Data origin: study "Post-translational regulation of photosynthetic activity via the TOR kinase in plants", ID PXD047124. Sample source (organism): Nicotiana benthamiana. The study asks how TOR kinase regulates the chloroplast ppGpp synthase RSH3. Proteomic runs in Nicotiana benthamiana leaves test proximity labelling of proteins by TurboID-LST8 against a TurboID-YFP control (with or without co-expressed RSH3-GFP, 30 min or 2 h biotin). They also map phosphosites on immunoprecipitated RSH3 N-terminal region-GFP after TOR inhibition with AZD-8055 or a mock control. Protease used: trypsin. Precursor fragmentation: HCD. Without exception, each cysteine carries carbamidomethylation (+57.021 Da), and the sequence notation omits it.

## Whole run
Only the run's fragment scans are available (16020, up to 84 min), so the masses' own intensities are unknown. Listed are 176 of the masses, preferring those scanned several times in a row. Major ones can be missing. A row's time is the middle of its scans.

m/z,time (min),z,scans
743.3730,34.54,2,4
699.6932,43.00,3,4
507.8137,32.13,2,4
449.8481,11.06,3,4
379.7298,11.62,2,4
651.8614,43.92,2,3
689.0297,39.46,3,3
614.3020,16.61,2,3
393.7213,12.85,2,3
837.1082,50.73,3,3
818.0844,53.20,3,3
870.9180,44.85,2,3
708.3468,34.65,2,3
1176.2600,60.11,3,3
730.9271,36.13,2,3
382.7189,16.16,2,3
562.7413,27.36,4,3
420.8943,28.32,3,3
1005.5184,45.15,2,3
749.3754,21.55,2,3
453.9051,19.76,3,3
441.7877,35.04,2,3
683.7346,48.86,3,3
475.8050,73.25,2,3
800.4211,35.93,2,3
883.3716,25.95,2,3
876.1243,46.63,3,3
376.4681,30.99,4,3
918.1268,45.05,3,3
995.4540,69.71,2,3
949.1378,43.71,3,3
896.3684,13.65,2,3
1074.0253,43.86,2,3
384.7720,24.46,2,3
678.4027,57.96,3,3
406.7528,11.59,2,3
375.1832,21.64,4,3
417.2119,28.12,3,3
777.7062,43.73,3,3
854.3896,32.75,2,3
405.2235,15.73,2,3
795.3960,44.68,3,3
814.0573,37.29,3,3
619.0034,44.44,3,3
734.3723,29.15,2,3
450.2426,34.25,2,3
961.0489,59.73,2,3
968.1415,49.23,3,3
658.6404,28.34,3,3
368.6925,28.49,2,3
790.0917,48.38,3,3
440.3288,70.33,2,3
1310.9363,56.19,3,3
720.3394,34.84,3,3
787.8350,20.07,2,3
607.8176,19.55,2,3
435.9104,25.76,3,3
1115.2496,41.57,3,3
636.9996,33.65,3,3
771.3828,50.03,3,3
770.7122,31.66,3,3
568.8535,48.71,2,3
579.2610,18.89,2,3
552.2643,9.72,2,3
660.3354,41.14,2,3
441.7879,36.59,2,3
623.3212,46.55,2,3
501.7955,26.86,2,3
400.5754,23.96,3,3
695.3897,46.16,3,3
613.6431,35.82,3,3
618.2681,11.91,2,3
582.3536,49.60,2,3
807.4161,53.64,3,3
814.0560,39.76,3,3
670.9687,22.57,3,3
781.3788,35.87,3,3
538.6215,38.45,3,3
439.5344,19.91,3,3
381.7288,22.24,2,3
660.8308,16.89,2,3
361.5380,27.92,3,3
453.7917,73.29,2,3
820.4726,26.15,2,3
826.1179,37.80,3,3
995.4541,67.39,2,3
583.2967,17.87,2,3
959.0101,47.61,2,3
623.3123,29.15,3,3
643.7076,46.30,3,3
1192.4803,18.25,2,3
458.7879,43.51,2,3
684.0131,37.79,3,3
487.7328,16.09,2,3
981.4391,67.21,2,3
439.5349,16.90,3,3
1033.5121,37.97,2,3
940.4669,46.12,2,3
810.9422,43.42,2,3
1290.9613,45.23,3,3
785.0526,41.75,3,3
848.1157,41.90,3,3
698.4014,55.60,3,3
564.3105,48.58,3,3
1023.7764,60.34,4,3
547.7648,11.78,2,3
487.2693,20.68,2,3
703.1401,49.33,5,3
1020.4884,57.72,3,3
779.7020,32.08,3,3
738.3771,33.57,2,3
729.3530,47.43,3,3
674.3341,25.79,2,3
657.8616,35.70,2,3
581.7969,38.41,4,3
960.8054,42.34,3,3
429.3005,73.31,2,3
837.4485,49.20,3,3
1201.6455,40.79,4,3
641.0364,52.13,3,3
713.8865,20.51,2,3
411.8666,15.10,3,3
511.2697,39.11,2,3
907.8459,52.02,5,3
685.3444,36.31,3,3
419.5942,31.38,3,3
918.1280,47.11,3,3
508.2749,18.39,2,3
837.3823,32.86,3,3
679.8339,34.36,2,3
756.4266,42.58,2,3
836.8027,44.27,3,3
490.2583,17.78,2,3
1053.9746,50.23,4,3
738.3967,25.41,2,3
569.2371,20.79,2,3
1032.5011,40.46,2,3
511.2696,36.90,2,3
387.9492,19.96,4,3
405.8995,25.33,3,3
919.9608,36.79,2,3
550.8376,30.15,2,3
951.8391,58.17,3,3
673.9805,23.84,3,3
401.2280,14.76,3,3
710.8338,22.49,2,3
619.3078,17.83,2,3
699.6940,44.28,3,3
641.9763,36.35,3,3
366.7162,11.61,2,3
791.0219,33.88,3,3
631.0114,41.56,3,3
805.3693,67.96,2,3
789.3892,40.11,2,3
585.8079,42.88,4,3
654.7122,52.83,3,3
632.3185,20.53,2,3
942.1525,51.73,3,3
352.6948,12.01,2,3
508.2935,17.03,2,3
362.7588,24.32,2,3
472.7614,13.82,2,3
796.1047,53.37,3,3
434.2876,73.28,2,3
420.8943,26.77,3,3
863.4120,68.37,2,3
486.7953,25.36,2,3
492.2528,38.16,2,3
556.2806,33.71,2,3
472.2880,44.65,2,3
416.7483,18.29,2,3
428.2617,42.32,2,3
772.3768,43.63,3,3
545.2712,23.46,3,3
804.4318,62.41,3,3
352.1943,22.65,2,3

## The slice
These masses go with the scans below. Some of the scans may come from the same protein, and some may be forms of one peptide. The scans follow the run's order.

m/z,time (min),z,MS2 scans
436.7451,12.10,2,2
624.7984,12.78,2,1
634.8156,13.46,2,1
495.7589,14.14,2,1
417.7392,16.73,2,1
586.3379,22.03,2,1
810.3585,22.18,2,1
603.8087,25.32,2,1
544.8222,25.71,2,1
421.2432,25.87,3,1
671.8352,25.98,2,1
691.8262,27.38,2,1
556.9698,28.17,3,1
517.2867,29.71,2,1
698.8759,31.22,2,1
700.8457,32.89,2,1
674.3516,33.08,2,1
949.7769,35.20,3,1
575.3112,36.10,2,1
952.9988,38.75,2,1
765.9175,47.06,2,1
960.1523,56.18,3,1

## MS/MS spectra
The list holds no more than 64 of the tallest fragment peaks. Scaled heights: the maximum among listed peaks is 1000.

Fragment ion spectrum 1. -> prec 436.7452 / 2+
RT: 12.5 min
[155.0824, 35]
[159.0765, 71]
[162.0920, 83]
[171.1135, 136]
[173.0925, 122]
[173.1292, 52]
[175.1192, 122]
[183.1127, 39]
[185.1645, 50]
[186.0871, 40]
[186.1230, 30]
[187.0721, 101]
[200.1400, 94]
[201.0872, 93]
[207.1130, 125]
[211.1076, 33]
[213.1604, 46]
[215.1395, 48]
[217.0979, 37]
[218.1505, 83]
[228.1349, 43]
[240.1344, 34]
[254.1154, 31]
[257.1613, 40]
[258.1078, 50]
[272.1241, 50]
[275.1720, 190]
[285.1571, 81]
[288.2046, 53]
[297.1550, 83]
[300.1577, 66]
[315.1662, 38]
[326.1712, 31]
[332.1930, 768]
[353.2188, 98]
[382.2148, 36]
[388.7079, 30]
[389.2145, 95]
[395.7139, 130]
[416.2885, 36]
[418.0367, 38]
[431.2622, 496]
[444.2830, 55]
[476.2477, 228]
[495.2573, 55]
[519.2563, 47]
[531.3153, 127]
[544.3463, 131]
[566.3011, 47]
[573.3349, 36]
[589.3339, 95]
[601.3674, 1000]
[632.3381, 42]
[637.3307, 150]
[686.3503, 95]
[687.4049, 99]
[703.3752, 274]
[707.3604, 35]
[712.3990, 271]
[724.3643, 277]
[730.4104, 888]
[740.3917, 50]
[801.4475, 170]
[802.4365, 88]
Putative peptide: AAEGLVGGAK
Reliability: secure, 99%
Could also be: none close
Peak identities:
| m/z | ion |
|---|---|
| 159.0765 | int(EG-CO) |
| 171.1135 | int(GL) |
| 173.0925 | int(AE-CO) |
| 185.1645 | int(LV-CO) |
| 186.0871 | int(GGA) |
| 187.0721 | int(EG) |
| 200.1400 | y2-H2O |
| 201.0872 | int(AE) |
| 213.1604 | int(LV) |
| 218.1505 | y2 |
| 254.1154 | b3-H2O |
| 257.1613 | y3-H2O |
| 258.1078 | int(AEG) |
| 272.1241 | b3 |
| 275.1720 | y3 |
| 285.1571 | int(VGGA) |
| 300.1577 | int(EGL) |
| 315.1662 | y4-NH3 |
| 332.1930 | y4 |
| 431.2622 | y5 |
| 544.3463 | y6 |
| 601.3674 | y7 |
| 637.3307 | b8-H2O |
| 712.3990 | y8-H2O |
| 730.4104 | y8 |
| 801.4475 | y9 |

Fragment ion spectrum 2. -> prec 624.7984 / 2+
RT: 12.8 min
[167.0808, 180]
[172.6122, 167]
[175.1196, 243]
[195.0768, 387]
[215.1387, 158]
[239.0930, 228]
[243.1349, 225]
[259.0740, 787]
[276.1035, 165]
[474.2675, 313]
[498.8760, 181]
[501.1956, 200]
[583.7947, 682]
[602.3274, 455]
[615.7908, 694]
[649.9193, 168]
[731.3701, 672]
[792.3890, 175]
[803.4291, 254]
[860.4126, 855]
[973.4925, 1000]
Putative peptide: QM(ox)IEEQEAVR
Reliability: secure, 99%
Could also be: none close
Peak identities:
| m/z | ion |
|---|---|
| 175.1196 | y1 |
| 215.1387 | int(IE-CO) |
| 243.1349 | int(IE) |
| 259.0740 | b2-NH3 |
| 276.1035 | b2 |
| 474.2675 | y4 |
| 602.3274 | y5 |
| 615.7908 | prec-H2O++ |
| 731.3701 | y6 |
| 860.4126 | y7 |
| 973.4925 | y8 |

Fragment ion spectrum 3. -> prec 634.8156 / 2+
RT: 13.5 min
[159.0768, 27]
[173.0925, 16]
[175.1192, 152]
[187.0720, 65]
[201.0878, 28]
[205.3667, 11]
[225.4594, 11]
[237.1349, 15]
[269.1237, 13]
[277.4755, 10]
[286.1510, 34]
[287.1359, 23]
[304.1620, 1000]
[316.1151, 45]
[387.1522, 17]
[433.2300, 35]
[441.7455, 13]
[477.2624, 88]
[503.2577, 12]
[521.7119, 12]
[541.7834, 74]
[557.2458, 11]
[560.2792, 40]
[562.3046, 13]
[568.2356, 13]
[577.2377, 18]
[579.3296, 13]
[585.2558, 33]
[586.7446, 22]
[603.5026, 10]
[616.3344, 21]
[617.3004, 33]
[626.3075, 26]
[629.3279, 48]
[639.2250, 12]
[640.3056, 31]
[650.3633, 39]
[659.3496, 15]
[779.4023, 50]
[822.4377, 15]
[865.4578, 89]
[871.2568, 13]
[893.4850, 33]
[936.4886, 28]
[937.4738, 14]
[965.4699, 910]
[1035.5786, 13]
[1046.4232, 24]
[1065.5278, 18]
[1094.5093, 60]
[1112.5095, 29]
Putative peptide: REWAM(ox)FKER
Reliability: probable, 95%
Could also be: none close
Peak identities:
| m/z | ion |
|---|---|
| 175.1192 | y1 |
| 269.1237 | b2-NH3 |
| 286.1510 | b2 |
| 287.1359 | y2-NH3 |
| 304.1620 | y2 |
| 562.3046 | y4-NH3 |
| 579.3296 | y4 |
| 626.3075 | prec-NH3++ |
| 937.4738 | a7 |
| 965.4699 | b7 |
| 1094.5093 | b8 |

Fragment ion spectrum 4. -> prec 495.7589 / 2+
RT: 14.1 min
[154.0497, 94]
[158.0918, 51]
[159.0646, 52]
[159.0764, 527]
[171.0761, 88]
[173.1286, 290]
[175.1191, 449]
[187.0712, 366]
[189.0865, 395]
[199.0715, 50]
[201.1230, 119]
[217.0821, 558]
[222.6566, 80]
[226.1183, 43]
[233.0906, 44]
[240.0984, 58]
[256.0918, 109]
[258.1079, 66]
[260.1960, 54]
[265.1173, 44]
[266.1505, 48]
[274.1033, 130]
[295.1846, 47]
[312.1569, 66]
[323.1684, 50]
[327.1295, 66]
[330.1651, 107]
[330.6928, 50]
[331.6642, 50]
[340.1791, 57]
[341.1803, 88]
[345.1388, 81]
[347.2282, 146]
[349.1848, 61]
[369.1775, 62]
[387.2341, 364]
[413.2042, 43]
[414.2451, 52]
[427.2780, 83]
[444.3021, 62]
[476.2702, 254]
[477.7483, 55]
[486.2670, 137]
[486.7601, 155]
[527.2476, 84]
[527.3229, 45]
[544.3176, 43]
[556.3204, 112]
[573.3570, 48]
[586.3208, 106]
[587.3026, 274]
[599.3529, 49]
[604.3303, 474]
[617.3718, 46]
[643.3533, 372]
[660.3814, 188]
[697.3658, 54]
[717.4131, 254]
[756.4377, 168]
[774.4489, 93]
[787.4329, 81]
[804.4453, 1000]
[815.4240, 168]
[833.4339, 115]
Putative peptide: GESLQESIK
Reliability: secure, 99%
Could also be: none close
Peak identities:
| m/z | ion |
|---|---|
| 159.0764 | a2 |
| 173.1286 | int(SL-CO) |
| 187.0712 | b2 |
| 189.0865 | int(ES-CO) |
| 199.0715 | int(ES-H2O) |
| 201.1230 | int(SL) |
| 217.0821 | int(ES) |
| 240.0984 | int(QE-H2O) |
| 256.0918 | b3-H2O |
| 258.1079 | int(QE) |
| 260.1960 | y2 |
| 274.1033 | b3 |
| 312.1569 | int(ESL-H2O) |
| 327.1295 | int(QES-H2O) |
| 330.1651 | int(ESL) |
| 345.1388 | int(QES) |
| 347.2282 | y3 |
| 369.1775 | b4-H2O |
| 476.2702 | y4 |
| 586.3208 | y5-H2O |
| 587.3026 | y5-NH3 |
| 604.3303 | y5 |
| 717.4131 | y6 |
| 804.4453 | y7 |

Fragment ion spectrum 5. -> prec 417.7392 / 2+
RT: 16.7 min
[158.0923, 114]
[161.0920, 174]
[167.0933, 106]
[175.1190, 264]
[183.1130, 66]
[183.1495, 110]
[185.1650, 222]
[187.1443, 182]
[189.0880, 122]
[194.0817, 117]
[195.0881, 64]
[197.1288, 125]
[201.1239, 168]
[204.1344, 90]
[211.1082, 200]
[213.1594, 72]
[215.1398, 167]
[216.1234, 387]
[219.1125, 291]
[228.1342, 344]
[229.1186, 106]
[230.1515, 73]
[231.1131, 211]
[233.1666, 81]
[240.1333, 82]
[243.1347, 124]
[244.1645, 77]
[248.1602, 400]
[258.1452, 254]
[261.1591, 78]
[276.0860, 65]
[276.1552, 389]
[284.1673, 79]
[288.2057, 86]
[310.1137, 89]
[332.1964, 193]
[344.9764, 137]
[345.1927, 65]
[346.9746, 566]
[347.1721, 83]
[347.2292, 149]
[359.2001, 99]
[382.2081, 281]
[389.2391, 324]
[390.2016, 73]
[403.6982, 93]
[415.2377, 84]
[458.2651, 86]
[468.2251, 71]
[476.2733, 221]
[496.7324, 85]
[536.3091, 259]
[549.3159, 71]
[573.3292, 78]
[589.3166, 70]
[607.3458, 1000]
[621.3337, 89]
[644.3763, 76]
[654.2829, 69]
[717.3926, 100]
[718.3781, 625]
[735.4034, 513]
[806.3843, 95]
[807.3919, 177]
Putative peptide: VQAFLEK
Reliability: probable, 95%
Could also be: none close
Peak identities:
| m/z | ion |
|---|---|
| 211.1082 | b2-NH3 |
| 228.1342 | b2 |
| 258.1452 | y2-H2O |
| 276.1552 | y2 |
| 332.1964 | int(AFL) |
| 347.1721 | int(QAF) |
| 359.2001 | y6-H2O++ |
| 389.2391 | y3 |
| 390.2016 | int(FLE) |
| 536.3091 | y4 |
| 607.3458 | y5 |
| 717.3926 | y6-H2O |
| 718.3781 | y6-NH3 |
| 735.4034 | y6 |

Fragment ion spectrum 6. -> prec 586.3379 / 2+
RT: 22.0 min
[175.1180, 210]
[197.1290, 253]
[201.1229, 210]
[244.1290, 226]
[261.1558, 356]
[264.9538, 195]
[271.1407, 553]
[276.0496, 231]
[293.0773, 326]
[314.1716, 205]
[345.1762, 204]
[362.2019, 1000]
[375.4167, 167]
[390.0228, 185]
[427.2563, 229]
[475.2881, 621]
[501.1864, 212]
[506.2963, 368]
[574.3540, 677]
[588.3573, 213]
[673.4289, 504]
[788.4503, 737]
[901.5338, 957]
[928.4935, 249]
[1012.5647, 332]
Putative peptide: AAQLDVVITNK
Reliability: uncertain, 50%
Could also be: AAQLDVVLTNK (uncertain, 50%)
Peak identities under the best match:
| m/z | ion |
|---|---|
| 244.1290 | y2-NH3 |
| 261.1558 | y2 |
| 271.1407 | b3 |
| 314.1716 | int(DVV) |
| 345.1762 | y3-NH3 |
| 362.2019 | y3 |
| 427.2563 | int(LDVV) |
| 475.2881 | y4 |
| 506.2963 | y9-H2O++ |
| 574.3540 | y5 |
| 673.4289 | y6 |
| 788.4503 | y7 |
| 901.5338 | y8 |
| 1012.5647 | y9-NH3 |

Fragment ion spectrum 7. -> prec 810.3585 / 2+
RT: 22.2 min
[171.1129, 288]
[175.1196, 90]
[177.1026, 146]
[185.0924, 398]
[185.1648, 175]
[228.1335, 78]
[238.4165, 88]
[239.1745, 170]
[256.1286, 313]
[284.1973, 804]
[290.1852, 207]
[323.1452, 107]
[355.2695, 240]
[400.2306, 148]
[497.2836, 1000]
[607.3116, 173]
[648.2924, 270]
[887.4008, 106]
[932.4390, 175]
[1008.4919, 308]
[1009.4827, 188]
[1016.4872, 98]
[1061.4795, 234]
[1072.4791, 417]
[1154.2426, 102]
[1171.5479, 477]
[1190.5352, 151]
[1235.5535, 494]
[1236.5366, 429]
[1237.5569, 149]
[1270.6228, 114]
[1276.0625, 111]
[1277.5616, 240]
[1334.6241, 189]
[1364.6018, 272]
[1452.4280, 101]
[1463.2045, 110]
Putative peptide: (ac)-AAASSEEGQVFGCHK
Reliability: secure, 99%
Could also be: none close
Peak identities:
| m/z | ion |
|---|---|
| 185.0924 | b2 |
| 228.1335 | a3 |
| 256.1286 | b3 |
| 648.2924 | y5 |
| 932.4390 | y8 |
| 1061.4795 | y9 |
| 1190.5352 | y10 |
| 1277.5616 | y11 |
| 1364.6018 | y12 |
Apparently also in the isolation window: VALVYGQM(ox)NEPPGAR (2+), giving b2 171.1129, y1 175.1196, b3 284.1973, y4 400.2306, y5 497.2836, y8 887.4008, y10 1072.4791, y11 1235.5535, y12 1334.6241

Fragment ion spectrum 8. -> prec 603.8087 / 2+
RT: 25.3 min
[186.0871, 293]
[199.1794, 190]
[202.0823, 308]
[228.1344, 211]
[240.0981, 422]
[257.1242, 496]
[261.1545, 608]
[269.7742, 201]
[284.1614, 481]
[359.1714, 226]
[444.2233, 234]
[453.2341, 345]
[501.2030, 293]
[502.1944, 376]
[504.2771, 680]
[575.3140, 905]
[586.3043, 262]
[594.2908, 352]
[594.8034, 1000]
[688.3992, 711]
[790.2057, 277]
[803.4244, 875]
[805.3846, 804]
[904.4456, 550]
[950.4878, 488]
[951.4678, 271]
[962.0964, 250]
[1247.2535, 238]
Putative peptide: QGAFDLASGVGGK
Reliability: secure, 99%
Could also be: none close
Peak identities:
| m/z | ion |
|---|---|
| 186.0871 | b2 |
| 240.0981 | b3-NH3 |
| 257.1242 | b3 |
| 261.1545 | y3 |
| 502.1944 | b5-NH3 |
| 504.2771 | y6 |
| 575.3140 | y7 |
| 594.8034 | prec-H2O++ |
| 688.3992 | y8 |
| 803.4244 | y9 |
| 950.4878 | y10 |

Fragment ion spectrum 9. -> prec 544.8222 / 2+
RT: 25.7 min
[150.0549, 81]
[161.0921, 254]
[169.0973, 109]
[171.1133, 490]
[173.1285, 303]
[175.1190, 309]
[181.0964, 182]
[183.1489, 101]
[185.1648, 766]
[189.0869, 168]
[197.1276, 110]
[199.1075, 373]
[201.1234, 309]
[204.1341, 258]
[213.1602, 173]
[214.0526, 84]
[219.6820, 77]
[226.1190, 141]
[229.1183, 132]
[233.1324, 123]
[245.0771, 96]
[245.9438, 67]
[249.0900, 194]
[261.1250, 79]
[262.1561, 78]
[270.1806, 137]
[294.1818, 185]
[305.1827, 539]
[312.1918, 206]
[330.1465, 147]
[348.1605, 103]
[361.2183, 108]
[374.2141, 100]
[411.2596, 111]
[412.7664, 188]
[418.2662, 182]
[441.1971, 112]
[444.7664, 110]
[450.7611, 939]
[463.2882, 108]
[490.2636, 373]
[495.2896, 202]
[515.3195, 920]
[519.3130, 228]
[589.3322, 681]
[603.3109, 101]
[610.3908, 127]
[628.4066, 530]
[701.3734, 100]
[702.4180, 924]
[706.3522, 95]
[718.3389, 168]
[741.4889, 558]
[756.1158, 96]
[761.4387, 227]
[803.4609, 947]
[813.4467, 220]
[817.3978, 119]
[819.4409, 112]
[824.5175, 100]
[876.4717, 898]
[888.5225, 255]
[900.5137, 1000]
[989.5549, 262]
Putative peptide: VTM(ox)ILPLTGK
Reliability: secure, 99%
Could also be: none close
Peak identities:
| m/z | ion |
|---|---|
| 173.1285 | a2 |
| 201.1234 | b2 |
| 204.1341 | y2 |
| 294.1818 | int(PLT-H2O) |
| 305.1827 | y3 |
| 312.1918 | int(PLT) |
| 330.1465 | b3-H2O |
| 348.1605 | b3 |
| 374.2141 | int(M(ox)IL) |
| 412.7664 | y8-CH4SO++ |
| 418.2662 | y4 |
| 444.7664 | y8++ |
| 463.2882 | y9-CH4SO++ |
| 495.2896 | y9++ |
| 515.3195 | y5 |
| 610.3908 | y6-H2O |
| 628.4066 | y6 |
| 741.4889 | y7 |
| 888.5225 | y8 |

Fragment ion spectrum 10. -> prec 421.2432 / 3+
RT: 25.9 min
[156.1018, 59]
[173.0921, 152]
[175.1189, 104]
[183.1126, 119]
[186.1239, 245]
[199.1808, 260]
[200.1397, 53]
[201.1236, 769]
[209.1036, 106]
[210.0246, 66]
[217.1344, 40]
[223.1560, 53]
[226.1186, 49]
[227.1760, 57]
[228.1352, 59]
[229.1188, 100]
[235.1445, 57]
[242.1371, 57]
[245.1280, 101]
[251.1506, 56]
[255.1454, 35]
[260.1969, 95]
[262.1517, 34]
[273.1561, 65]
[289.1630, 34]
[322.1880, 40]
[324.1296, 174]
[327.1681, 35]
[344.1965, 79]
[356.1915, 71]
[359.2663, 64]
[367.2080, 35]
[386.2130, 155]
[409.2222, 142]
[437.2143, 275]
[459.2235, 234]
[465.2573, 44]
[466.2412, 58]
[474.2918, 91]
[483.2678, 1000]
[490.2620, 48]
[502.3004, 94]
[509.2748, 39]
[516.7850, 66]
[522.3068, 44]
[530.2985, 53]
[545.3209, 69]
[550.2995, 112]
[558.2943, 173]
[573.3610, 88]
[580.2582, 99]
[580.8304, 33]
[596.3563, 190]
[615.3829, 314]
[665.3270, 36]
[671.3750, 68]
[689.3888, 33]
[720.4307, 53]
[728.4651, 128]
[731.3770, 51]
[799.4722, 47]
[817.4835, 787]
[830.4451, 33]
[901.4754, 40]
Putative peptide: TASGKPFVDVLK
Reliability: secure, 99%
Could also be: none close
Peak identities:
| m/z | ion |
|---|---|
| 173.0921 | b2 |
| 255.1454 | int(SGK-H2O) |
| 260.1969 | y2 |
| 273.1561 | int(SGK) |
| 344.1965 | int(PFV) |
| 359.2663 | y3 |
| 459.2235 | int(PFVD) |
| 474.2918 | y4 |
| 545.3209 | y10++ |
| 558.2943 | int(PFVDV) |
| 573.3610 | y5 |
| 671.3750 | int(PFVDVL) |
| 720.4307 | y6 |
| 799.4722 | y7-H2O |
| 817.4835 | y7 |
Apparently also in the isolation window: DLLDAHIPPGGR (3+), giving y1 175.1189, b2 229.1188, y3 289.1630, y4 386.2130, y5 483.2678, y6 596.3563, b6 665.3270

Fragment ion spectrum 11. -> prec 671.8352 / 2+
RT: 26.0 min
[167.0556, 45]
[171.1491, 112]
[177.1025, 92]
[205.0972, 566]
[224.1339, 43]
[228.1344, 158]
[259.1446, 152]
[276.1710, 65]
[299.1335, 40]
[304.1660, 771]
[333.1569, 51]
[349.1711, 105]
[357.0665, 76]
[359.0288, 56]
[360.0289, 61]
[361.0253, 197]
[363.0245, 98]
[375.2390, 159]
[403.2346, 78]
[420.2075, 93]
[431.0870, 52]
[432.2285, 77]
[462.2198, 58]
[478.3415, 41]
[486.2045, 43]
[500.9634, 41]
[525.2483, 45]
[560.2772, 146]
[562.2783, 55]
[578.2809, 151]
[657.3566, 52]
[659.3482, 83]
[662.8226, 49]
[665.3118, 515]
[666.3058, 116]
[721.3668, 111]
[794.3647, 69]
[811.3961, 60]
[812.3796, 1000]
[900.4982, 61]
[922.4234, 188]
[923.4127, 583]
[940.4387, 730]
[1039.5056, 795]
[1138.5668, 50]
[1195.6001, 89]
Putative peptide: FGVVQFSGTASDK
Reliability: secure, 99%
Could also be: none close
Peak identities:
| m/z | ion |
|---|---|
| 177.1025 | a2 |
| 205.0972 | b2 |
| 228.1344 | int(VQ) |
| 276.1710 | a3 |
| 304.1660 | b3 |
| 333.1569 | y7++ |
| 349.1711 | y3 |
| 375.2390 | a4 |
| 403.2346 | b4 |
| 420.2075 | y4 |
| 578.2809 | y6 |
| 665.3118 | y7 |
| 794.3647 | y8-H2O |
| 812.3796 | y8 |
| 922.4234 | y9-H2O |
| 923.4127 | y9-NH3 |
| 940.4387 | y9 |
| 1039.5056 | y10 |
| 1138.5668 | y11 |
| 1195.6001 | y12 |

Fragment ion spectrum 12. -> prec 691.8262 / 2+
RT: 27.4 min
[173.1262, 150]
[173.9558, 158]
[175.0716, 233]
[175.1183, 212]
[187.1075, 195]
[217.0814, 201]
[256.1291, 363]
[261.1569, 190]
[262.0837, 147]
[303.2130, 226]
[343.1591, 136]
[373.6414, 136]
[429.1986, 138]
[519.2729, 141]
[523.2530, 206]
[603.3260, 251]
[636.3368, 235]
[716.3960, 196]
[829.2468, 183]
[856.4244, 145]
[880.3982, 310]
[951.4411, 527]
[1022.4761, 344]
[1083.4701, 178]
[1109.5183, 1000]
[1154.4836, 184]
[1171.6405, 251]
Putative peptide: SSVSAADELFDGGK
Reliability: secure, 99%
Could also be: none close
Peak identities:
| m/z | ion |
|---|---|
| 175.0716 | b2 |
| 187.1075 | y2-NH3 |
| 256.1291 | b3-H2O |
| 261.1569 | y3 |
| 343.1591 | b4-H2O |
| 429.1986 | int(ADEL) |
| 523.2530 | y5 |
| 636.3368 | y6 |
| 880.3982 | y8 |
| 951.4411 | y9 |
| 1022.4761 | y10 |
| 1109.5183 | y11 |

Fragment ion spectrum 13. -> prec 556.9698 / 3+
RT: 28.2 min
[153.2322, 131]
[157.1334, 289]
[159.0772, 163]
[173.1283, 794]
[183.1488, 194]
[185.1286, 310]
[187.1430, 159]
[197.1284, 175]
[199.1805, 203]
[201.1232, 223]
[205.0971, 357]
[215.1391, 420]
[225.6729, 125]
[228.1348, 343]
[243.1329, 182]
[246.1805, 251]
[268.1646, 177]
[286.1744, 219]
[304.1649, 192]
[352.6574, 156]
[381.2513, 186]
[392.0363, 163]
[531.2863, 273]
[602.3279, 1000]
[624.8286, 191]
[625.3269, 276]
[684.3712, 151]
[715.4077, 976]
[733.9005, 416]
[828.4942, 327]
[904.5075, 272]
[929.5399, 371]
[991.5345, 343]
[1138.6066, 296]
Compared with scan 11, this peptide measures about 326.23 Da heavier. The peaks in common include that scan's b2 and b3. Shifted by that mass: scan 11's y6 to 904.5075 (y9 here), y7 to 991.5345 (y10 here), y8 to 1138.6066 (y11 here).
Putative peptide: FGVVQFSGTASDKVVK
Reliability: probable, 90%
Could also be: none close
Peak identities:
| m/z | ion |
|---|---|
| 173.1283 | y3++ |
| 205.0971 | b2 |
| 246.1805 | y2 |
| 286.1744 | y5-NH3++ |
| 304.1649 | b3 |
| 531.2863 | b5 |
| 624.8286 | y12-H2O++ |
| 625.3269 | y12-NH3++ |
| 904.5075 | y9 |
| 991.5345 | y10 |
| 1138.6066 | y11 |

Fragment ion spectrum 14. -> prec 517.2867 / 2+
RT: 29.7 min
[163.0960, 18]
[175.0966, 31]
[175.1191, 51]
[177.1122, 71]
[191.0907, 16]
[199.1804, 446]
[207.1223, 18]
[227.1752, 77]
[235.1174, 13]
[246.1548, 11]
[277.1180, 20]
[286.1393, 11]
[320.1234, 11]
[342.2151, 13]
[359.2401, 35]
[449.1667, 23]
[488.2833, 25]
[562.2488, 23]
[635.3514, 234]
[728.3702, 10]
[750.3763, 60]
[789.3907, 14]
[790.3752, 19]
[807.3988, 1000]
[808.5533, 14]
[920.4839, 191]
Putative peptide: IIGDFELAR
Reliability: secure, 99%
Could also be: none close
Peak identities:
| m/z | ion |
|---|---|
| 175.1191 | y1 |
| 199.1804 | a2 |
| 227.1752 | b2 |
| 246.1548 | y2 |
| 277.1180 | int(FE) |
| 286.1393 | int(IGD) |
| 320.1234 | int(GDF) |
| 342.2151 | y3-NH3 |
| 359.2401 | y3 |
| 449.1667 | int(GDFE) |
| 488.2833 | y4 |
| 635.3514 | y5 |
| 750.3763 | y6 |
| 789.3907 | y7-H2O |
| 790.3752 | y7-NH3 |
| 807.3988 | y7 |
| 920.4839 | y8 |

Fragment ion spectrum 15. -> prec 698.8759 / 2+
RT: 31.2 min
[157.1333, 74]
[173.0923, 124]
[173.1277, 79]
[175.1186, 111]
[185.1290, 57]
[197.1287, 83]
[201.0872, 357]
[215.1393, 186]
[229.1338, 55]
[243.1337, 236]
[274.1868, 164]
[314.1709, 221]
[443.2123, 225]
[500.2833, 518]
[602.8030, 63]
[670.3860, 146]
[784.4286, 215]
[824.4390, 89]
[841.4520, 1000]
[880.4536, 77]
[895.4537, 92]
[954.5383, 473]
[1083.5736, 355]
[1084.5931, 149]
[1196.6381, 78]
Putative peptide: AEIELGNGLPEVR
Reliability: secure, 99%
Could also be: none close
Peak identities:
| m/z | ion |
|---|---|
| 173.0923 | a2 |
| 175.1186 | y1 |
| 201.0872 | b2 |
| 215.1393 | int(EI-CO) |
| 243.1337 | int(EI) |
| 274.1868 | y2 |
| 314.1709 | b3 |
| 443.2123 | b4 |
| 500.2833 | y4 |
| 670.3860 | y6 |
| 784.4286 | y7 |
| 841.4520 | y8 |
| 954.5383 | y9 |
| 1083.5736 | y10 |

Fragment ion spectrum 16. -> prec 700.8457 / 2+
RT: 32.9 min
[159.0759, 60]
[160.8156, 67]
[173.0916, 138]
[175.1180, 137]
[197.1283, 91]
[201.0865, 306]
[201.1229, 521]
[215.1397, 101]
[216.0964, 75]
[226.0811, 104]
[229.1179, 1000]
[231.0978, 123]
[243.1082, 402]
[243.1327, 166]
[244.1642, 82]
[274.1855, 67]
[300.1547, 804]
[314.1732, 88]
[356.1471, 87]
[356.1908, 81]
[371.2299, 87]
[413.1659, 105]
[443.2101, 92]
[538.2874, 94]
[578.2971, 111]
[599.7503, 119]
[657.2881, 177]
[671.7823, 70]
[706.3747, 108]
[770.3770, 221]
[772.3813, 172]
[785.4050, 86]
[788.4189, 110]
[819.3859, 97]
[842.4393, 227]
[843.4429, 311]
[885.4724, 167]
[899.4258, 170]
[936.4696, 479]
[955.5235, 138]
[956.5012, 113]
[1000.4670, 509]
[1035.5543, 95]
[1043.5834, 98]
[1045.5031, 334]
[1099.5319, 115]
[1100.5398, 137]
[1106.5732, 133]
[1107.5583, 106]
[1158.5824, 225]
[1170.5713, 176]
Putative peptide: NQICLSFYEVK
Reliability: secure, 99%
Could also be: none close
Peak identities:
| m/z | ion |
|---|---|
| 226.0811 | b2-NH3 |
| 243.1082 | b2 |
| 356.1908 | b3 |
| 538.2874 | y4 |
| 772.3813 | y6 |
| 885.4724 | y7 |
| 1045.5031 | y8 |
| 1158.5824 | y9 |

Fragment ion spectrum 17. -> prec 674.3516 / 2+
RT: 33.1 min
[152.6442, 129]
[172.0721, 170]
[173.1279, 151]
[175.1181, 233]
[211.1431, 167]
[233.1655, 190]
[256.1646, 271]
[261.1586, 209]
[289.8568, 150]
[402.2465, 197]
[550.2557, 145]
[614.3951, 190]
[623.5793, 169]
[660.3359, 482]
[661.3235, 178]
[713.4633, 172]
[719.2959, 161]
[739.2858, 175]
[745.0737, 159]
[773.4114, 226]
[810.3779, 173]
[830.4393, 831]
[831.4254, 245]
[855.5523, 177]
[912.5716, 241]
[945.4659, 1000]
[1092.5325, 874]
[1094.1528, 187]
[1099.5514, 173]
Putative peptide: AALFDGIEEGGIR
Reliability: secure, 99%
Could also be: none close
Peak identities:
| m/z | ion |
|---|---|
| 175.1181 | y1 |
| 233.1655 | int(LF-CO) |
| 256.1646 | b3 |
| 261.1586 | int(LF) |
| 402.2465 | y4 |
| 660.3359 | y6 |
| 773.4114 | y7 |
| 830.4393 | y8 |
| 945.4659 | y9 |
| 1092.5325 | y10 |

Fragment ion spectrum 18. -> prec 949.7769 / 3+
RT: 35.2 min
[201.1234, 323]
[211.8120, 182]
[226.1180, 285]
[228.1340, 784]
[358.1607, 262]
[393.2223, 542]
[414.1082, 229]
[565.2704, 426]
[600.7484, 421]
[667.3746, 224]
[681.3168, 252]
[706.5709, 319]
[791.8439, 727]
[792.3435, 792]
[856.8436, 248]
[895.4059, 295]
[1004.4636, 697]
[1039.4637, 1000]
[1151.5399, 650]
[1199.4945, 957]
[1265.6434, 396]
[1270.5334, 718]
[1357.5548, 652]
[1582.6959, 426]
Putative peptide: VQLGPTAEQLNNPQSACGSCGLGDAFR
Reliability: probable, 90%
Could also be: none close
Peak identities:
| m/z | ion |
|---|---|
| 226.1180 | int(PQ) |
| 228.1340 | b2 |
| 393.2223 | y3 |
| 565.2704 | y5 |
| 667.3746 | b7 |
| 791.8439 | y15++ |
| 792.3435 | y15++ isotope |
| 895.4059 | y8 |
| 1039.4637 | y10 |
| 1199.4945 | y11 |
| 1265.6434 | b12 |
| 1270.5334 | y12 |
| 1357.5548 | y13 |
| 1582.6959 | y15 |

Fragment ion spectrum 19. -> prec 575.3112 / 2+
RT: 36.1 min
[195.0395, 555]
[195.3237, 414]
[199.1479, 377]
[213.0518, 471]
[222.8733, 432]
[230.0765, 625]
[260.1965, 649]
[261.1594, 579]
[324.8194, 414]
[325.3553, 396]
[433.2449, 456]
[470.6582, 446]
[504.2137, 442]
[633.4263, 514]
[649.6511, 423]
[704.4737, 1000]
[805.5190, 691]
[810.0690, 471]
Putative peptide: DNDTALFILK
Reliability: secure, 99%
Could also be: none close
Peak identities:
| m/z | ion |
|---|---|
| 213.0518 | b2-NH3 |
| 230.0765 | b2 |
| 260.1965 | y2 |
| 261.1594 | int(LF) |
| 433.2449 | int(TALF) |
| 633.4263 | y5 |
| 704.4737 | y6 |
| 805.5190 | y7 |

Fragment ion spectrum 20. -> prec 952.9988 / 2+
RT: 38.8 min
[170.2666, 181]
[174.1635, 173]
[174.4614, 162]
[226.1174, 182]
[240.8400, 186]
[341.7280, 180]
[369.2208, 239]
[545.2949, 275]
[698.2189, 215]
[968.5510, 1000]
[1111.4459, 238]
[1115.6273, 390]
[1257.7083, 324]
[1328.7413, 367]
Putative peptide: YGENLAAAFPQLNAAGAVK
Reliability: uncertain, 60%
Could also be: none close
Peak identities:
| m/z | ion |
|---|---|
| 226.1174 | int(PQ) |
| 968.5510 | y10 |
| 1115.6273 | y11 |
| 1257.7083 | y13 |
| 1328.7413 | y14 |

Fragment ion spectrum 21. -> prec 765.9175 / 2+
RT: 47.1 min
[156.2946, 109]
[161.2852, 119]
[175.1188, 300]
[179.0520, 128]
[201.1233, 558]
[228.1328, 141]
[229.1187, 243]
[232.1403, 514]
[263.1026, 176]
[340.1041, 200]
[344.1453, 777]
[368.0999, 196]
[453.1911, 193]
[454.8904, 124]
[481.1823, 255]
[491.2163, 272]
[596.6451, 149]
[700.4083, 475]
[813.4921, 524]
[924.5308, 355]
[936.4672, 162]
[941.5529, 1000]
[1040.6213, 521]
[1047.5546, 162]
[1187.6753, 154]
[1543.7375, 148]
Putative peptide: DLDFVQLNQLIGR
Reliability: secure, 99%
Could also be: none close
Peak identities:
| m/z | ion |
|---|---|
| 175.1188 | y1 |
| 201.1233 | a2 |
| 228.1328 | int(VQ) |
| 229.1187 | b2 |
| 232.1403 | y2 |
| 263.1026 | int(DF) |
| 344.1453 | b3 |
| 491.2163 | b4 |
| 700.4083 | y6 |
| 813.4921 | y7 |
| 924.5308 | y8-NH3 |
| 941.5529 | y8 |
| 1040.6213 | y9 |

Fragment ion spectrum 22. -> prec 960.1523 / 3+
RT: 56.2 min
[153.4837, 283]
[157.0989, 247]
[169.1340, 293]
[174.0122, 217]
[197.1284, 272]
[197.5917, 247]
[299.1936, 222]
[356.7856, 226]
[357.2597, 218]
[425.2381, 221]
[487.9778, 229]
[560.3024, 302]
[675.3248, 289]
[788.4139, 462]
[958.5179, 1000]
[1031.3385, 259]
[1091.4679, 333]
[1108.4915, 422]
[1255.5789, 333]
Putative peptide: NSNSSTEQFIFPVIDLQGIIDGDQIK
Reliability: uncertain, 60%
Could also be: none close
Peak identities:
| m/z | ion |
|---|---|
| 169.1340 | int(PV-CO) |
| 197.1284 | int(PV) |
| 425.2381 | int(PVID) |
| 560.3024 | y5 |
| 675.3248 | y6 |
| 788.4139 | y7 |
| 958.5179 | y9 |
| 1091.4679 | b10-NH3 |
| 1108.4915 | b10 |

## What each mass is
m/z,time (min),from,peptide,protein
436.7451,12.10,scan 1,AAEGLVGGAK,Methyltransferase (A0A1U7V5B8)
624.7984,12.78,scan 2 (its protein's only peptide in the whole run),QM(ox)IEEQEAVR,Uncharacterized protein LOC104232422 isoform X1 (A0A1U7WZA3) (rests on one peptide)
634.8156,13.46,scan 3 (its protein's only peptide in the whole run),REWAM(ox)FKER,Lysine ketoglutarate reductase trans-splicing protein (A0A1S3ZMY1) (rests on one peptide)
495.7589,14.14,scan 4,GESLQESIK,Methyltransferase (A0A1U7V5B8)
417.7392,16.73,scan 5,VQAFLEK,Methyltransferase (A0A1U7V5B8)
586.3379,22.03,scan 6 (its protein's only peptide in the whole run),AAQLDVVITNK (I or L uncertain),60S ribosomal protein L32-1 (A0A1U7YAK1) (rests on one peptide)
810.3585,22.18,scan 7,(ac)-AAASSEEGQVFGCHK,Thioredoxin H-type 1 (A0A1U7VFE4)
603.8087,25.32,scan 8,QGAFDLASGVGGK,Methyltransferase (A0A1U7V5B8)
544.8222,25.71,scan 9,VTM(ox)ILPLTGK,CHI
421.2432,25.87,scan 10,TASGKPFVDVLK,Fructose-bisphosphate aldolase (A0A1U7XHJ7)
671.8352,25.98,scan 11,FGVVQFSGTASDK,"Heme-binding-like protein At3g10130, chloroplastic (A0A1U7Y6B4)"
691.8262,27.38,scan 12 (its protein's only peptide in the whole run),SSVSAADELFDGGK,Uncharacterized protein LOC104235457 isoform X1 (A0A1U7XM08) (rests on one peptide)
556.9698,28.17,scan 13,FGVVQFSGTASDKVVK,"Heme-binding-like protein At3g10130, chloroplastic (A0A1U7Y6B4)"
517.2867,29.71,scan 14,IIGDFELAR,"Heme-binding-like protein At3g10130, chloroplastic (A0A1U7Y6B4)"
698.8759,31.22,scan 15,AEIELGNGLPEVR,Methyltransferase (A0A1U7V5B8)
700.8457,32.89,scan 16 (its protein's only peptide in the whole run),NQICLSFYEVK,Autophagy-related protein 101 (A0A1U7VTW6) (rests on one peptide)
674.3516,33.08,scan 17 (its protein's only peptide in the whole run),AALFDGIEEGGIR,Bet1-like SNARE 1-1 isoform X1 (A0A1U7XCQ7) (rests on one peptide)
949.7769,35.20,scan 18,VQLGPTAEQLNNPQSACGSCGLGDAFR,Anamorsin homolog (A0A1U7X0V1)
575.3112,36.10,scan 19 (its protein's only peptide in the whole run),DNDTALFILK,Phospholipase SGR2 (A0A1U7WL27) (rests on one peptide)
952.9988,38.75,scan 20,YGENLAAAFPQLNAAGAVK (uncertain),"Basic form of pathogenesis-related protein 1-like (A0A1U7XJN2), if the peptide is right"
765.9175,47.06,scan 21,DLDFVQLNQLIGR,"Presequence protease 1, chloroplastic/mitochondrial-like (A0A1U7V1K6)"
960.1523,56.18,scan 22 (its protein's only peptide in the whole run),NSNSSTEQFIFPVIDLQGIIDGDQIK (uncertain),"1-aminocyclopropane-1-carboxylate oxidase homolog 1-like (A0A1U7VKR8), if the peptide is right (rests on one peptide)"

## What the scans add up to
- Scans 1, 4, 5, 8 and 15: 5 peptides of Methyltransferase (LOC104213731, A0A1U7V5B8, Nicotiana sylvestris). These scans cover residues 4-16, 78-86, 224-236 and 310-326 of its 346 residues.
- Scans 11, 13 and 14: 3 peptides of Heme-binding-like protein At3g10130, chloroplastic (LOC104241533, A0A1U7Y6B4, Nicotiana sylvestris). These scans cover residues 139-154 and 171-179 of its 199 residues.